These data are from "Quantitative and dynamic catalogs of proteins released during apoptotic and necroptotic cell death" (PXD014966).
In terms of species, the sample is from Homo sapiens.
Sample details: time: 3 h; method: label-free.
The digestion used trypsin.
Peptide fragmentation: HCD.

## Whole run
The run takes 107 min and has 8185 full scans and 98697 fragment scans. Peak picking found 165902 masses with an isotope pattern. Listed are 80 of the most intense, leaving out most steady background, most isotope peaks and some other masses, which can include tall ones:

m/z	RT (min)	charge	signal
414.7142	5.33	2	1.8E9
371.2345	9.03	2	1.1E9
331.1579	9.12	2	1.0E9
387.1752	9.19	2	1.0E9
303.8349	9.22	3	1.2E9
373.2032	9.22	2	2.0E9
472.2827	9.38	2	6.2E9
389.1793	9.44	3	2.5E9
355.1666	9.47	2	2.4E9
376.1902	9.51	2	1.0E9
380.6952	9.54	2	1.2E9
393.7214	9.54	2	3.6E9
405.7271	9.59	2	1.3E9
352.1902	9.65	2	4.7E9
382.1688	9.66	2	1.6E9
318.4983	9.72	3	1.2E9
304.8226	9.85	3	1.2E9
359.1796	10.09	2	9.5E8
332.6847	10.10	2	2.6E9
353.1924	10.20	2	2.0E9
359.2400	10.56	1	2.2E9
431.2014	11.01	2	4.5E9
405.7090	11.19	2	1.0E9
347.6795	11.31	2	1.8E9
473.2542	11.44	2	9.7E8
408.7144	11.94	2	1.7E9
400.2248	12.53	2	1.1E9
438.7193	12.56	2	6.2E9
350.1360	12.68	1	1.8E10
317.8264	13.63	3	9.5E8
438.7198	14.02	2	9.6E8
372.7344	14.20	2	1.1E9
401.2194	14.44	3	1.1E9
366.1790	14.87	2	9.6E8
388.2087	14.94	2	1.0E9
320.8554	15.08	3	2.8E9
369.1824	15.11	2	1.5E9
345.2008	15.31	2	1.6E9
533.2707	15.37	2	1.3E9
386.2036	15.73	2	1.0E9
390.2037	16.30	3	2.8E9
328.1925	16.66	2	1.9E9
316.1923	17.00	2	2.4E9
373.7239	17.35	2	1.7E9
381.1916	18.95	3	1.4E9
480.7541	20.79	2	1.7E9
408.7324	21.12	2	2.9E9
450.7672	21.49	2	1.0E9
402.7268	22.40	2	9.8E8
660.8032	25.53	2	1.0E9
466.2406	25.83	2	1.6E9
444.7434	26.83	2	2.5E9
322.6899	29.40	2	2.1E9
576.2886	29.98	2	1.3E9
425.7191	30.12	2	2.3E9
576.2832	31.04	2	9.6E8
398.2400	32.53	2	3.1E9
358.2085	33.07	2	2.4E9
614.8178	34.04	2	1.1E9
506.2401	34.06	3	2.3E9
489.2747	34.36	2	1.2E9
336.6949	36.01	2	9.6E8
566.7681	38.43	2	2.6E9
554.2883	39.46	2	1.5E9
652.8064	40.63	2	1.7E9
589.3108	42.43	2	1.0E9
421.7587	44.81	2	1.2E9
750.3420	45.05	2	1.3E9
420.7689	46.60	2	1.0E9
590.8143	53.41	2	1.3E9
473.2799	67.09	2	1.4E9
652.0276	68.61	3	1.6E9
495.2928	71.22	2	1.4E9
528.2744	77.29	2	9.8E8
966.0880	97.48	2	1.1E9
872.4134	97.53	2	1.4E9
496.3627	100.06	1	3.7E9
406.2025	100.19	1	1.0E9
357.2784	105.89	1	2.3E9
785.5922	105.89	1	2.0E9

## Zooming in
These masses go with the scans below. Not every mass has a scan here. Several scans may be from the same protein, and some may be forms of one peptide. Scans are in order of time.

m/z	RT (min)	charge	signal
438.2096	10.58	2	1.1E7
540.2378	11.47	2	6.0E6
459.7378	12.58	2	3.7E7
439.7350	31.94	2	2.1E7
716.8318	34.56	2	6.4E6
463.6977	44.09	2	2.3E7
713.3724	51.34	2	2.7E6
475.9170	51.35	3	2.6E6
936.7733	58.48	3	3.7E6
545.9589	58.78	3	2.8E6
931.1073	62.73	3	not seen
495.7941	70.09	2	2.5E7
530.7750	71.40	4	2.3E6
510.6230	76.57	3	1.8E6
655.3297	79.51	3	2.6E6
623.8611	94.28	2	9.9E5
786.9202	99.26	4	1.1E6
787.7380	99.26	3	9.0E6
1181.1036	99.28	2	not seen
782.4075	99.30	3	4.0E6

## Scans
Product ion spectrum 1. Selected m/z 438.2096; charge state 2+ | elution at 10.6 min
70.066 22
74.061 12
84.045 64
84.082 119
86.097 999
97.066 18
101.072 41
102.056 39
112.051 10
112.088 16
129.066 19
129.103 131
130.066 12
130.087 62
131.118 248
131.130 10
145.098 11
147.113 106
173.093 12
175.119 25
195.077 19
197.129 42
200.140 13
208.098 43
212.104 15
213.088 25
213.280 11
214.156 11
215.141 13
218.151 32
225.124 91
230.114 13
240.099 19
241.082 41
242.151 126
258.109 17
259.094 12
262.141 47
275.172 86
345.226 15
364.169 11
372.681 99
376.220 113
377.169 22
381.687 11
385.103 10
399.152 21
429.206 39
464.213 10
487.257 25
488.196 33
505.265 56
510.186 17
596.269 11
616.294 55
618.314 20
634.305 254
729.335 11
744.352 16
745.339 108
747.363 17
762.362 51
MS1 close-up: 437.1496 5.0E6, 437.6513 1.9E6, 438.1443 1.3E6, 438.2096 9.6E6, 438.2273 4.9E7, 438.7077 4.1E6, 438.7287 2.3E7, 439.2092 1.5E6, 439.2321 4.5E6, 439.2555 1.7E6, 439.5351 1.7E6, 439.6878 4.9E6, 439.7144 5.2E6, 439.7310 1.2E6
Peak labels:
y1	147.113
y2	262.141
y3	377.169
y5	618.314
y6	747.363
b2	258.109
y1-H2O	129.103
y1-NH3	130.087
y4-NH3	488.196
b2-H2O	240.099
b2-NH3	241.082
b5-H2O	596.269
a1	101.072
a2	230.114
precursor-H2O²⁺	429.206
internal LQ-CO	214.156
internal LQ	242.151
Imm-E-H2O	84.045
Imm-K-NH3	84.082
Imm-L/I	86.097
Imm-E	102.056
Leading candidate: QELQDDK [firm, 99%]
Protein: Nucleoprotein TPR (TPR, P12270)

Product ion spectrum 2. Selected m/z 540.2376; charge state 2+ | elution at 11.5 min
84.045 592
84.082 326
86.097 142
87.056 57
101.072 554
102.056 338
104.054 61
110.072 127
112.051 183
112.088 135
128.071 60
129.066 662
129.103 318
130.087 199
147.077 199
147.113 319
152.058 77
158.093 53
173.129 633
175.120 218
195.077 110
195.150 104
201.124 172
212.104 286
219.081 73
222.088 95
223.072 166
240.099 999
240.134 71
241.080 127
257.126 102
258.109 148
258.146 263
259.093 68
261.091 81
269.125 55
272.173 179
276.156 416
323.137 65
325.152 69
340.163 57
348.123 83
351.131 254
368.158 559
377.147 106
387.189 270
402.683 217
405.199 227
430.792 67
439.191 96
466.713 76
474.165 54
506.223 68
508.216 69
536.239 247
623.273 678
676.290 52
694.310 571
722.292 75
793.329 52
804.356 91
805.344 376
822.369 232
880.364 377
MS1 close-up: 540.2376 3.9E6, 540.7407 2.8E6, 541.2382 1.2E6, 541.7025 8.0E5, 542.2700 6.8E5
Peak labels:
y1	147.113
y2	276.156
y3	405.199
y4	536.239
y5	623.273
y6	694.310
y7	822.369
b2	258.109
y1-H2O	129.103
y1-NH3	130.087
y2-H2O	258.146
y3-H2O	387.189
y7-H2O	804.356
y7-NH3	805.344
y7-H2O²⁺	402.683
y8-H2O²⁺	466.713
b2-H2O	240.099
b2-NH3	241.080
b3-H2O	368.158
b4-H2O	439.191
a1	102.056
internal SM	219.081
internal QQ	257.126
internal EE	259.093
internal ME	261.091
internal SME	348.123
Imm-E-H2O	84.045
Imm-K-NH3	84.082
Imm-Q	101.072
Imm-M	104.054
Leading candidate: EQQASMEEK [firm, 99%]
Protein: Nucleoprotein TPR (TPR, P12270)

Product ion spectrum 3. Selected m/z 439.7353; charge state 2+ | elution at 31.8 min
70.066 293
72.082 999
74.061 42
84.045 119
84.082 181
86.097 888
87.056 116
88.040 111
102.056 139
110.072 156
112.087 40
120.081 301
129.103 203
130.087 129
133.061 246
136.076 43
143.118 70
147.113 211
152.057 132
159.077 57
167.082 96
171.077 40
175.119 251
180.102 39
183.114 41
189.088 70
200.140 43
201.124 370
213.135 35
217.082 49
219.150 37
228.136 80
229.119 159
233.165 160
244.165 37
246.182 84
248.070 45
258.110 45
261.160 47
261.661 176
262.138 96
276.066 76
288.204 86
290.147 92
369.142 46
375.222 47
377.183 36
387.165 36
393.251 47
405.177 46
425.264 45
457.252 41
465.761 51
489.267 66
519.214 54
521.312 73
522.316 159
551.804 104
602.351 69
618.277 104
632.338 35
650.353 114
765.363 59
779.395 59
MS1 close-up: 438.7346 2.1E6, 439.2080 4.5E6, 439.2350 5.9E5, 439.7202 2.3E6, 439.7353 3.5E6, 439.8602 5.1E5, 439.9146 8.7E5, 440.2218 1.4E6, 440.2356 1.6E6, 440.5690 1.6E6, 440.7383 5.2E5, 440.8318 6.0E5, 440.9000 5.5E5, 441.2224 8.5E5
Peak labels:
y1	147.113
y2	246.182
y3	393.251
y5	521.312
y5²⁺	261.160
y6	650.353
y7	779.395
b2	229.119
y1-H2O	129.103
y1-NH3	130.087
y6-H2O	632.338
a2	201.124
internal EGA	258.110
internal EGAF	405.177
Imm-V	72.082
Imm-E-H2O	84.045
Imm-K-NH3	84.082
Imm-E	102.056
Imm-F	120.081
Leading candidate: VEEGAFVK [firm, 99%]
Protein: Differentially expressed in FDCP 6 homolog (DEF6, Q9H4E7)

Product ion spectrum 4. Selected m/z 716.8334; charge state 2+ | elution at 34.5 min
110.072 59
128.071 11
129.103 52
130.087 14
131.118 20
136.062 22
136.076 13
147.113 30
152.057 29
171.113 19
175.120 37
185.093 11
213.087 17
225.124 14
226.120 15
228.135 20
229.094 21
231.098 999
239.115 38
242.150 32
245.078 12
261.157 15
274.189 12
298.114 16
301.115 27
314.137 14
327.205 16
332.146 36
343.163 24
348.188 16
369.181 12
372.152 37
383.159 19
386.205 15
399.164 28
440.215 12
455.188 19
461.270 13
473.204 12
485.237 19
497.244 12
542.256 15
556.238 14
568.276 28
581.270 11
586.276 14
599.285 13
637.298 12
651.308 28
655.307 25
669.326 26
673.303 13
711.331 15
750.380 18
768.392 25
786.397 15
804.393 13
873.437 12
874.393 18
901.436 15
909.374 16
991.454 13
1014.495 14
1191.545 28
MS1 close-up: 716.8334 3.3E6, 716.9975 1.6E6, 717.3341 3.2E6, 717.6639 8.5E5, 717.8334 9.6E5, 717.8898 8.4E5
Peak labels:
y2	231.098
y3	332.146
b2	171.113
b3	228.135
b4	343.163
b6	485.237
b9	786.397
b11	1014.495
y2-H2O	213.087
y3-H2O	314.137
b7-H2O	568.276
b8-H2O	669.326
b9-H2O	768.392
internal NN	229.094
internal GGDA	301.115
Leading candidate: IGGDAATTVNNSTPD [firm, 99%]
Protein: Far upstream element-binding protein 2 (KHSRP, Q92945)

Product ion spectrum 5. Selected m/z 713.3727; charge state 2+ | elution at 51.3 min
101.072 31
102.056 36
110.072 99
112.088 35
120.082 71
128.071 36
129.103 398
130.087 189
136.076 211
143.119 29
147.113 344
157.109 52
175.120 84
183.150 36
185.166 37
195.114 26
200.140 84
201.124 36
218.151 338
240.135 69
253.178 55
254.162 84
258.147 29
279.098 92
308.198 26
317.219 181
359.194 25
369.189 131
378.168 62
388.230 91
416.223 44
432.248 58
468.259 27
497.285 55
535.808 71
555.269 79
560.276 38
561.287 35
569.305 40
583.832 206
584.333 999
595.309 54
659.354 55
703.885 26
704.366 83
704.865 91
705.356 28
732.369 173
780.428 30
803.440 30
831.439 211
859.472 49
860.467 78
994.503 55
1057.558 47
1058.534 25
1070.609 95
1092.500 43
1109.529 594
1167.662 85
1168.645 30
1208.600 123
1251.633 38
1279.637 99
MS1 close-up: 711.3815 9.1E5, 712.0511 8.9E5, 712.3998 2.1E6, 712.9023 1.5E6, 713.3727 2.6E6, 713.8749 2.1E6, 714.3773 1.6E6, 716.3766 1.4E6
Peak labels:
y1	147.113
y2	218.151
y3	317.219
y4	432.248
y5	595.309
y9	1057.558
b2	254.162
b3	369.189
b4	468.259
b5	569.305
b6	732.369
b7	831.439
b7²⁺	416.223
b8	994.503
b9	1109.529
b9²⁺	555.269
b10	1208.600
b11	1279.637
y1-H2O	129.103
y1-NH3	130.087
y2-H2O	200.140
y2-NH3	201.124
y11-H2O	1251.633
b9-NH3	1092.500
a7	803.440
precursor-H2O²⁺	704.366
precursor-NH3²⁺	704.865
internal YD	279.098
internal VYD	378.168
Imm-R-NH3	112.088
Imm-Y	136.076
Leading candidate: RPDVTYVYDVAK [firm, 99%]
Protein: Serine/threonine-protein kinase Nek7 (NEK7, Q8TDX7)

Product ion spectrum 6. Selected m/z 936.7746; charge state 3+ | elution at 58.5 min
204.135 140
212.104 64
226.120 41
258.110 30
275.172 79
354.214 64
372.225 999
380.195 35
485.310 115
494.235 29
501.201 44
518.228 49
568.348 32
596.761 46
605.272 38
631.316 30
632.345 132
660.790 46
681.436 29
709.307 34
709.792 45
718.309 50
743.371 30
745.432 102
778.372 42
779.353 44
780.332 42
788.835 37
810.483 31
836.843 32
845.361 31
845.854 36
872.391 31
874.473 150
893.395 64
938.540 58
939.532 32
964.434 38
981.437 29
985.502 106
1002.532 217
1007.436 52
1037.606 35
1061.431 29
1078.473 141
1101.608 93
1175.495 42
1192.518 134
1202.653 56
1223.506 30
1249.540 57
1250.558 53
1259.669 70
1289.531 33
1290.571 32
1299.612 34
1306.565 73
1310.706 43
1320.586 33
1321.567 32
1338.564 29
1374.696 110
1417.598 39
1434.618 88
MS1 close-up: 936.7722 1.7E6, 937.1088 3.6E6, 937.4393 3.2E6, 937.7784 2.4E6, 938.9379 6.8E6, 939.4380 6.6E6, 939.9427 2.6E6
Peak labels:
y2	204.135
y3	275.172
y4	372.225
y5	485.310
y6	632.345
y7	745.432
y8	874.473
y9	1002.532
y10	1101.608
y11	1202.653
y12	1259.669
y13	1374.696
b3	212.104
b6	494.235
b8	778.372
b9	893.395
b10	1007.436
b11	1078.473
b12	1192.518
b12²⁺	596.761
b13	1249.540
b14	1306.565
b15	1434.618
y4-H2O	354.214
y6-CH4SO	568.348
y7-CH4SO	681.436
y9-CH4SO	938.540
y9-NH3	985.502
y10-CH4SO	1037.606
y13-CH4SO	1310.706
y14-NH3²⁺	743.371
b12-NH3	1175.495
b14-NH3	1289.531
b15-NH3	1417.598
b15-NH3²⁺	709.307
b18-H2O²⁺	845.361
b18-NH3²⁺	845.854
internal PAG	226.120
internal QE	258.110
internal PPGQ	380.195
internal QEIM[+15.9949]	518.228
Leading candidate: GGPPGQFHDNANGGQN[+0.9840]GTVQEIM[+15.9949]IPAGK [good, 95%]
Protein: Far upstream element-binding protein 2 (KHSRP, Q92945)

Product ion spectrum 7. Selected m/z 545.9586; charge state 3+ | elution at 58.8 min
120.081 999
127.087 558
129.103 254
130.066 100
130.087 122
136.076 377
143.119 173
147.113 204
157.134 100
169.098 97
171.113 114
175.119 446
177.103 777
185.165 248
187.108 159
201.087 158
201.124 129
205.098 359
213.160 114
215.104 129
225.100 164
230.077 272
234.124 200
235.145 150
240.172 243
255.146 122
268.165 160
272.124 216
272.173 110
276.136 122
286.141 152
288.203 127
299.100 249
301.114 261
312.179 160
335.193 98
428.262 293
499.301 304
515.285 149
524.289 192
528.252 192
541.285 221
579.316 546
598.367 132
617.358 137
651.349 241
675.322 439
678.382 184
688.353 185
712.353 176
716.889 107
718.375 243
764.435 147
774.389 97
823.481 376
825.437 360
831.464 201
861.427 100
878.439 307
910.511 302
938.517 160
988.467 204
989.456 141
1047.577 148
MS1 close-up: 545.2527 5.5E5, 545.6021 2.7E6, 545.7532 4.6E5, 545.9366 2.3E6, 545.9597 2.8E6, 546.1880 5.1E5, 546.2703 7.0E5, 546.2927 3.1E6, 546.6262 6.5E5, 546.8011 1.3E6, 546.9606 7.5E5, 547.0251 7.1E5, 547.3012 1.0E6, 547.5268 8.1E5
Peak labels:
y1	175.119
y2	272.173
y4	428.262
y5	499.301
y6	598.367
y8	823.481
y9	910.511
y10	1047.577
y10²⁺	524.289
b2	205.098
b3	276.136
y2-NH3	255.146
y10-H2O²⁺	515.285
a2	177.103
internal AEA	272.124
Imm-F	120.081
Leading candidate: GFAEAIHSPQVAGVPR [firm, 99%]
Protein: Nucleoprotein TPR (TPR, P12270)

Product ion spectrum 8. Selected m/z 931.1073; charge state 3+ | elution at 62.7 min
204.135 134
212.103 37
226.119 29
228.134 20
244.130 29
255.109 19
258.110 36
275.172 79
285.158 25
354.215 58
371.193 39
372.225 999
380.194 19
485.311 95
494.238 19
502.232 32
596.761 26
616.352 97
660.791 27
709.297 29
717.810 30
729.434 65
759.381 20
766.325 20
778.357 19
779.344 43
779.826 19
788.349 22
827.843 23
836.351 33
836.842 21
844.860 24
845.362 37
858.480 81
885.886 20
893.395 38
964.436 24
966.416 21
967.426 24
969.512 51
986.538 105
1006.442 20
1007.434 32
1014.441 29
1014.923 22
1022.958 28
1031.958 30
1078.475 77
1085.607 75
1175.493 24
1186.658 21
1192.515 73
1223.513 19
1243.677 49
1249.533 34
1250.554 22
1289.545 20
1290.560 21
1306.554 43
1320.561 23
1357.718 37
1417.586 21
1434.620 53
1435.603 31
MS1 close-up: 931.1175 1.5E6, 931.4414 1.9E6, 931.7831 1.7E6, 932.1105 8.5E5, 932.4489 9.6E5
Against scan 6, this peptide measures about 17.00 Da lighter. Shared peaks include scan 6's b12²⁺, b13, b14, b15, y2, y3, y4 and y5. Shifted by that mass: scan 6's y13 to 1357.718.
Peak labels:
y2	204.135
y3	275.172
y4	372.225
y5	485.311
y6	616.352
y7	729.434
y8	858.480
y9	986.538
y10	1085.607
y11	1186.658
y12	1243.677
y13	1357.718
b3	212.103
b6	494.238
b8	778.357
b9	893.395
b10	1007.434
b11	1078.475
b12	1192.515
b12²⁺	596.761
b13	1249.533
b14	1306.554
b15	1434.620
b15²⁺	717.810
b20²⁺	967.426
b21²⁺	1031.958
y4-H2O	354.215
y9-NH3	969.512
b12-NH3	1175.493
b14-NH3	1289.545
b15-NH3	1417.586
b15-NH3²⁺	709.297
b16-NH3²⁺	766.325
b18-H2O²⁺	844.860
b18-NH3²⁺	845.362
b21-H2O²⁺	1022.958
internal PAG	226.119
internal VQ	228.134
internal QE	258.110
internal QEI	371.193
internal PPGQ	380.194
internal QEIM	502.232
b14-NH3+i	1290.560
Leading candidate: GGPPGQFHDNANGGQNGTVQEIMIPAGK [good, 90%]
Protein: Far upstream element-binding protein 2 (KHSRP, Q92945)

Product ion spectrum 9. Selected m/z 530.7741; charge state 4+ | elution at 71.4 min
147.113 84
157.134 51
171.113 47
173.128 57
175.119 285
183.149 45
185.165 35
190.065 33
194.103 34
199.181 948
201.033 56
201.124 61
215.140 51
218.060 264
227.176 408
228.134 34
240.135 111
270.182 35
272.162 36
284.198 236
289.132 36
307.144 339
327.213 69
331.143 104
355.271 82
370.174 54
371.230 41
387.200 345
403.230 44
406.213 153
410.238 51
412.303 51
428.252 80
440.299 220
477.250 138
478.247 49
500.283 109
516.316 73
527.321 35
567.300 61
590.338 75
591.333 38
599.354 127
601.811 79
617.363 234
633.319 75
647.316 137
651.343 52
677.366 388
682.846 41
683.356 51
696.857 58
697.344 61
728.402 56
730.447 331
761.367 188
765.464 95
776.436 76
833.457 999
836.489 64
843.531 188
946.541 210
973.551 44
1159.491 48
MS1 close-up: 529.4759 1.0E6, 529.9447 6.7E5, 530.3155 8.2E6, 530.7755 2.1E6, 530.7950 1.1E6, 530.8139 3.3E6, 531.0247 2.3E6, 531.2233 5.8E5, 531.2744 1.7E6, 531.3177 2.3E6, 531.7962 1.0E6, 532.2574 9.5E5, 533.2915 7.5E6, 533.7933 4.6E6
Peak labels:
y1	175.119
y3	387.200
y3²⁺	194.103
y4	500.283
y5	599.354
y6	728.402
b3	327.213
b4	440.299
b7	765.464
b8	836.489
b9	973.551
b10²⁺	567.300
b11²⁺	647.316
b12²⁺	696.857
b13²⁺	761.367
y3-NH3	370.174
b8-NH3²⁺	410.238
a4	412.303
internal GII	284.198
Leading candidate: RGIIPLDAHC[+57.0215]C[+57.0215]VEVLPDR [firm, 99%]
Protein: Differentially expressed in FDCP 6 homolog (DEF6, Q9H4E7)
Probably co-isolated: GC[+57.0215]ILTLVER/2 at m/z 530.79, with b2 218.060, b3 331.143, y3 403.230, y4 516.316, y5 617.363, y6 730.447, y7 843.531

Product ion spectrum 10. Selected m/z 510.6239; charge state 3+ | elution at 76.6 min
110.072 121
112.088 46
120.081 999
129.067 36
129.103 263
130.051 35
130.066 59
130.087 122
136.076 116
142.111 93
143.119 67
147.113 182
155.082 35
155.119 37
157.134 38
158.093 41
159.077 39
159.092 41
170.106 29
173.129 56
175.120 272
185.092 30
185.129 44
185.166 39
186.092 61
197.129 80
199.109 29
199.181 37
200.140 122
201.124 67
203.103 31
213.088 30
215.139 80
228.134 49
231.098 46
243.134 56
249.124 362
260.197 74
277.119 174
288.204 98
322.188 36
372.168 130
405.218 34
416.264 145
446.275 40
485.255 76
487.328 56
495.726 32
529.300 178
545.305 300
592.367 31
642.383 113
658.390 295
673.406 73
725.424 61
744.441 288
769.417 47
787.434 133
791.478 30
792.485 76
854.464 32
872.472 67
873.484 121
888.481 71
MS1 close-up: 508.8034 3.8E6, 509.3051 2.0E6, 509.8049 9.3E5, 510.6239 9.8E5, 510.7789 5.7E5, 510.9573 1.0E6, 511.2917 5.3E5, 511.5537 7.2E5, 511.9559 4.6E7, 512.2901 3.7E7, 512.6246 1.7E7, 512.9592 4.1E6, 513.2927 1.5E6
Peak labels:
y1	175.120
y2	288.204
y3	416.264
y4	545.305
y5	658.390
y6	787.434
y7	888.481
b5	529.300
b6	642.383
b8	872.472
y1-NH3	158.093
y6-H2O	769.417
b7-H2O	725.424
b8-H2O	854.464
Imm-R-NH3	112.088
Leading candidate: KLESALTELEQLR [firm, 99%]
Protein: Nucleoprotein TPR (TPR, P12270)

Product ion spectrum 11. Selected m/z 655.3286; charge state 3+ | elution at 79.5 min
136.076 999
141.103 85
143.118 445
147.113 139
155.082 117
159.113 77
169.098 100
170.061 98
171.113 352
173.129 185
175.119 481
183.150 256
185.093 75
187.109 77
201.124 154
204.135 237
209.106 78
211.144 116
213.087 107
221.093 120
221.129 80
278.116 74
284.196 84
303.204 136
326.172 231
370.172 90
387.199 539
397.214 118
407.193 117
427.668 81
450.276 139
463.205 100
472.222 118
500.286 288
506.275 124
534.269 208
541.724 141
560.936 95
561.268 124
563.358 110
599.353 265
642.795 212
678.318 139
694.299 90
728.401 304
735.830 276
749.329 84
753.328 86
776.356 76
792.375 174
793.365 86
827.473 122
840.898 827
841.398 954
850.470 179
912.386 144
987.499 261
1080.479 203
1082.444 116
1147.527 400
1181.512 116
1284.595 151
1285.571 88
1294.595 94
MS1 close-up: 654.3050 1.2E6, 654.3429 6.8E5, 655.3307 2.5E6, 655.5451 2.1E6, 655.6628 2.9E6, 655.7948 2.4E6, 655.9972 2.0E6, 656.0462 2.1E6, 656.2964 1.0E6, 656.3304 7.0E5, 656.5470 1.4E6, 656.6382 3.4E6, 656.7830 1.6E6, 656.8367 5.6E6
Relative to scan 9, this peptide measures about 156.10 Da lighter. Shared peaks include that scan's y1, y3, y4, y5 and y6. Moved by the same mass: that scan's b3 to 171.113 (b2 here), b4 to 284.196 (b3 here).
Peak labels:
y1	175.119
y3	387.199
y4	500.286
y5	599.353
y6	728.401
y7	827.473
y8	987.499
y9	1147.527
y10	1284.595
y10²⁺	642.795
y11²⁺	678.318
y12²⁺	735.830
y13²⁺	792.375
y14²⁺	840.898
y14³⁺	560.936
b2	171.113
b3	284.196
y3-NH3	370.172
a2	143.118
internal IP-CO	183.150
internal PD-CO	185.093
internal AH	209.106
internal IP	211.144
internal PD	213.087
internal PLD	326.172
internal PLDAH	534.269
internal PLDAHC[+57.0215]	694.299
y14³⁺+i	561.268
y14²⁺+i	841.398
Leading candidate: GIIPLDAHC[+57.0215]C[+57.0215]VEVLPDR [firm, 99%]
Protein: Differentially expressed in FDCP 6 homolog (DEF6, Q9H4E7)

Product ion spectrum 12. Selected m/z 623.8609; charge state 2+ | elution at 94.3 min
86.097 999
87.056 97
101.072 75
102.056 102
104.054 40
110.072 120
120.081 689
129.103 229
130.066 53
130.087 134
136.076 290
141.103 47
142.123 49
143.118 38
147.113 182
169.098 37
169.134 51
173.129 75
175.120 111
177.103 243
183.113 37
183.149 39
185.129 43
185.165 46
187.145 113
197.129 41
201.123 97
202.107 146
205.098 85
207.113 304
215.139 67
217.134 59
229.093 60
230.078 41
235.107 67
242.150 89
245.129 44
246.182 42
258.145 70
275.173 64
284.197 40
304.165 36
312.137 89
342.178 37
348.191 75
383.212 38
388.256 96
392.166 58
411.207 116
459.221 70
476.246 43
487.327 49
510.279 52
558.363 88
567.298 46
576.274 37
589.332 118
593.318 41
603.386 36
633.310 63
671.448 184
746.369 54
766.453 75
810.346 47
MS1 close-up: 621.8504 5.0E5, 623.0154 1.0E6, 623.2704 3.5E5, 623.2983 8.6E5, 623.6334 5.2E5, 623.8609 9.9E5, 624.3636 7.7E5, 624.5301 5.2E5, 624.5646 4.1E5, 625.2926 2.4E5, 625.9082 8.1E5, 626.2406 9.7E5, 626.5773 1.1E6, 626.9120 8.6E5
Peak labels:
y1	147.113
y2	275.173
y3	388.256
y4	487.327
y5	558.363
y6	671.448
b2	235.107
b5	576.274
y1-H2O	129.103
y1-NH3	130.087
y2-NH3	258.145
a2	207.113
internal LA	185.129
internal NN	229.093
internal LQ	242.150
internal LAV	284.197
internal NNI	342.178
Imm-L/I	86.097
Imm-N	87.056
Imm-Q	101.072
Imm-F	120.081
Leading candidate: SFNNILAVLQK [firm, 99%]
Protein: ATPase family AAA domain-containing protein 2B (ATAD2B, Q9ULI0)

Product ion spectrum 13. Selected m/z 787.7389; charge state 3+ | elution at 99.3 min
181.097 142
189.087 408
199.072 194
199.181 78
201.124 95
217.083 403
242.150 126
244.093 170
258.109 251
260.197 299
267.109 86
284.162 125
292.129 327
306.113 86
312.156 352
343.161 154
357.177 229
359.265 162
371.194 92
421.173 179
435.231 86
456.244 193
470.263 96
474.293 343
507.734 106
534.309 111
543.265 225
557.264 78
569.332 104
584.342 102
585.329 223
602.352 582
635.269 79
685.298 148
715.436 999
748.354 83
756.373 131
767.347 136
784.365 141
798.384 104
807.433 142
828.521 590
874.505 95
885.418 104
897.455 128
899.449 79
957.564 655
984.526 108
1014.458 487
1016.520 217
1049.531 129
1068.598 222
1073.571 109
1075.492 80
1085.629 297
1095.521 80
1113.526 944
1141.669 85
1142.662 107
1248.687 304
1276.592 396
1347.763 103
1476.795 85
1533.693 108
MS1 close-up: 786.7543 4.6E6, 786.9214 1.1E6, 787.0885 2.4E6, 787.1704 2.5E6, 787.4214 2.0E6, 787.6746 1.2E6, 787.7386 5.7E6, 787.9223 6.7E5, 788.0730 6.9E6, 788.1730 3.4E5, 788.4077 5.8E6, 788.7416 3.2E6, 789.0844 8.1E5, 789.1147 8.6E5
Peak labels:
y2	260.197
y3	359.265
y4	474.293
y5	602.352
y6	715.436
y7	828.521
y8	957.564
y9	1085.629
y10	1248.687
y11	1347.763
y12	1476.795
y13²⁺	807.433
y17²⁺	1016.520
b2	217.083
b6	635.269
b7	748.354
b8	885.418
b9	1014.458
b9²⁺	507.734
b10	1113.526
b10²⁺	557.264
b11	1276.592
b13	1533.693
b13²⁺	767.347
y5-H2O	584.342
y5-NH3	585.329
y9-NH3	1068.598
y9-H2O²⁺	534.309
y17-CH4SO²⁺	984.526
b2-H2O	199.072
b3-H2O	312.156
b10-CH4SO	1049.531
b10-H2O	1095.521
a2	189.087
internal LS	201.124
internal IQ	242.150
internal QD	244.093
internal QE	258.109
internal HE	267.109
internal YQ	292.129
internal SM[+15.9949]A	306.113
internal QDV	343.161
internal IQD	357.177
internal QEL	371.194
internal YQE	421.173
internal IQDV	456.244
internal LIQD	470.263
Leading candidate: DTLSM[+15.9949]AIHEVYQELIQDVLK [firm, 99%]
Protein: Differentially expressed in FDCP 6 homolog (DEF6, Q9H4E7)

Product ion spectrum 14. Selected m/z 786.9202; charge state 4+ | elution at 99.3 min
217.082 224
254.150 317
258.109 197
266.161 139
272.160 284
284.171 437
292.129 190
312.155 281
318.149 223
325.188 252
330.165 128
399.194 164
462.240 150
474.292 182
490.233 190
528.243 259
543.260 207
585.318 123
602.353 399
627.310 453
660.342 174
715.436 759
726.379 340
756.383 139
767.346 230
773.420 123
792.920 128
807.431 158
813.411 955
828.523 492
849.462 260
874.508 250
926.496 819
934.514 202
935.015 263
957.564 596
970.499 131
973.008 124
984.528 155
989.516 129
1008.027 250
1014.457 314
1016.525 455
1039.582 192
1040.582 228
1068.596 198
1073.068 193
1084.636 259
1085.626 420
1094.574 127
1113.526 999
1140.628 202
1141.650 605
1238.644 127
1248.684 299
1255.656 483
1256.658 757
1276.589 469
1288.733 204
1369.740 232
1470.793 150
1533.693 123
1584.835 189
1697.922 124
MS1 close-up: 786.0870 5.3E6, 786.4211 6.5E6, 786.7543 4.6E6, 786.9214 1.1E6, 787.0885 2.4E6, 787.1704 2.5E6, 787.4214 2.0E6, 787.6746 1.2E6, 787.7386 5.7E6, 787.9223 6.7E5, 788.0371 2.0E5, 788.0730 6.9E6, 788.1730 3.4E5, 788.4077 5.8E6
Peak labels:
y4	474.292
y5	602.353
y6	715.436
y7	828.523
y8	957.564
y9	1085.626
y10	1248.684
y13²⁺	807.431
y9-NH3	1068.596
Leading candidate: C[+57.0215]LRGVGRDTLSMAIHEVYQELIQDVLK as its M+1 isotope [good, 90%]
Protein: Differentially expressed in FDCP 6 homolog (DEF6, Q9H4E7)

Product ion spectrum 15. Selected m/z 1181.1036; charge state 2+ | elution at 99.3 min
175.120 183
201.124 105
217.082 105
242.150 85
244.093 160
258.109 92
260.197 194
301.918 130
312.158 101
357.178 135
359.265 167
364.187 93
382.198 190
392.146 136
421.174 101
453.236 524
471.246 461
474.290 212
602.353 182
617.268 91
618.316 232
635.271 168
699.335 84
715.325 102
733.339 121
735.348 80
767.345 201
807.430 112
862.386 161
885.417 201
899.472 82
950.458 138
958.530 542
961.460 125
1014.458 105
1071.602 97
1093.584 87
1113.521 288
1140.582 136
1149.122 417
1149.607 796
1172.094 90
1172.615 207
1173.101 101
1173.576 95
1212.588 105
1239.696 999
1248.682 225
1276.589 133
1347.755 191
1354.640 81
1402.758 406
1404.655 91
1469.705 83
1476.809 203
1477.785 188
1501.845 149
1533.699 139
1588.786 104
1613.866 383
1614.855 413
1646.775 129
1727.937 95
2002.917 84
Same neutral mass as scan 13, in a different charge state and at about the same time. Recurring here: scan 13's y2, y3, y4, y5, y10, y11, y12 and y13²⁺.
Peak labels:
y2	260.197
y3	359.265
y4	474.290
y5	602.353
y10	1248.682
y11	1347.755
y12	1476.809
y13	1613.866
y13²⁺	807.430
b2	217.082
b6	635.271
b8	885.417
b9	1014.458
b10	1113.521
b11	1276.589
b12	1404.655
b13	1533.699
b13²⁺	767.345
b14	1646.775
b17	2002.917
b3-H2O	312.158
b6-H2O	617.268
b9-CH4SO	950.458
b11-CH4SO	1212.588
precursor-H2O²⁺	1172.094
internal IQD	357.178
internal YQE	421.174
Leading candidate: DTLSM[+15.9949]AIHEVYQELIQDVLK [firm, 99%]
Protein: Differentially expressed in FDCP 6 homolog (DEF6, Q9H4E7)

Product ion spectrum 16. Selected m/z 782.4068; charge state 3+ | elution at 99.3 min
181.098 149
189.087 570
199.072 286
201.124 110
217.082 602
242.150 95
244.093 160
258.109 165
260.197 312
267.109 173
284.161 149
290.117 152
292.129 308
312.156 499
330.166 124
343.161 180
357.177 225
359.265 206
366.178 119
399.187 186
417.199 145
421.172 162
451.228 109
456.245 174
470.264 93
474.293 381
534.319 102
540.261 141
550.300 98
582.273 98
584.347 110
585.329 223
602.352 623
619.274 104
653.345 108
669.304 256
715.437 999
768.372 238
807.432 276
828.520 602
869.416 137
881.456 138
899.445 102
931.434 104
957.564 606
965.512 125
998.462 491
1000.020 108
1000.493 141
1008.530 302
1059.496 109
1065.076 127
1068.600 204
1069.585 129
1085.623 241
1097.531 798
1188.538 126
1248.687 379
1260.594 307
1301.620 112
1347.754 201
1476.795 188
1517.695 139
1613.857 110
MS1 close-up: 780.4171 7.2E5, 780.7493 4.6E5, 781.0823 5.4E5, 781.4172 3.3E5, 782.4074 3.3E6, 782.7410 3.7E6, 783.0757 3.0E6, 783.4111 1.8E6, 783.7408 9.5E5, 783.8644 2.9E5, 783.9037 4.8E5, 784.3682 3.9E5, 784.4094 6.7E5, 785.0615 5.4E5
Against scan 15, this peptide measures about 15.99 Da lighter. The peaks in common include scan 15's y3, y4, y5, y10, y11, y12, y13 and y13²⁺. Moved by the same mass: that scan's b6 to 619.274, b8 to 869.416, b9 to 998.462, b10 to 1097.531, b11 to 1260.594.
Peak labels:
y2	260.197
y3	359.265
y4	474.293
y5	602.352
y6	715.437
y7	828.520
y8	957.564
y9	1085.623
y10	1248.687
y11	1347.754
y12	1476.795
y13	1613.857
y13²⁺	807.432
y17²⁺	1008.530
y18²⁺	1065.076
b2	217.082
b3	330.166
b4	417.199
b6	619.274
b8	869.416
b9	998.462
b10	1097.531
b11	1260.594
b13	1517.695
y5-H2O	584.347
y5-NH3	585.329
y9-NH3	1068.600
y17-NH3²⁺	1000.020
b2-H2O	199.072
b3-H2O	312.156
b4-H2O	399.187
b10-H2O²⁺	540.261
a2	189.087
internal LS	201.124
internal IQ	242.150
internal QD	244.093
internal QE	258.109
internal HE	267.109
internal SMA	290.117
internal YQ	292.129
internal QDV	343.161
internal IQD	357.177
internal HEV	366.178
internal YQE	421.172
internal AIHE	451.228
internal IQDV	456.245
internal LIQD	470.264
Leading candidate: DTLSMAIHEVYQELIQDVLK [firm, 99%]
Protein: Differentially expressed in FDCP 6 homolog (DEF6, Q9H4E7)

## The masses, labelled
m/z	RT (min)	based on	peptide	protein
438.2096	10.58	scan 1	QELQDDK	TPR
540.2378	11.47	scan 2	EQQASMEEK	TPR
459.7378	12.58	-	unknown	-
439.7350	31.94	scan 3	VEEGAFVK	DEF6
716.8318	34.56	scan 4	IGGDAATTVNNSTPD	KHSRP
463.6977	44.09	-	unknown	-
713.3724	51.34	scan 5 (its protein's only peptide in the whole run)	RPDVTYVYDVAK	NEK7 (rests on one peptide)
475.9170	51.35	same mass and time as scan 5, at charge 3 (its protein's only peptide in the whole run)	RPDVTYVYDVAK	NEK7 (rests on one peptide)
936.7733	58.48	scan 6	GGPPGQFHDNANGGQN[+0.9840]GTVQEIM[+15.9949]IPAGK	KHSRP
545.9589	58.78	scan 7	GFAEAIHSPQVAGVPR	TPR
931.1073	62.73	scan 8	GGPPGQFHDNANGGQNGTVQEIMIPAGK	KHSRP
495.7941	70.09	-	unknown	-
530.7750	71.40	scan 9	RGIIPLDAHC[+57.0215]C[+57.0215]VEVLPDR	DEF6
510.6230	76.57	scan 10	KLESALTELEQLR	TPR
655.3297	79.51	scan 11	GIIPLDAHC[+57.0215]C[+57.0215]VEVLPDR	DEF6
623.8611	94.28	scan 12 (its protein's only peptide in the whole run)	SFNNILAVLQK	ATAD2B (rests on one peptide)
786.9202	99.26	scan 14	C[+57.0215]LRGVGRDTLSMAIHEVYQELIQDVLK as its M+1 isotope	DEF6
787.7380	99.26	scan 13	DTLSM[+15.9949]AIHEVYQELIQDVLK	DEF6
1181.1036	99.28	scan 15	DTLSM[+15.9949]AIHEVYQELIQDVLK	DEF6
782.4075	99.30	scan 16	DTLSMAIHEVYQELIQDVLK	DEF6

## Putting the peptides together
- Scans 1, 2, 7 and 10: 4 peptides of Nucleoprotein TPR (TPR, P12270). These scans cover residues 266-274, 582-594, 1016-1022 and 2148-2163 of its 2363 residues.
- Scans 3, 9, 11, 13, 14, 15 and 16: 5 peptides of Differentially expressed in FDCP 6 homolog (DEF6, Q9H4E7). These scans cover residues 80-87, 193-219 and 257-274 of its 631 residues.
- Scans 4, 6 and 8: 2 peptides of Far upstream element-binding protein 2 (KHSRP, Q92945). These scans cover residues 88-102 and 217-244 of its 711 residues.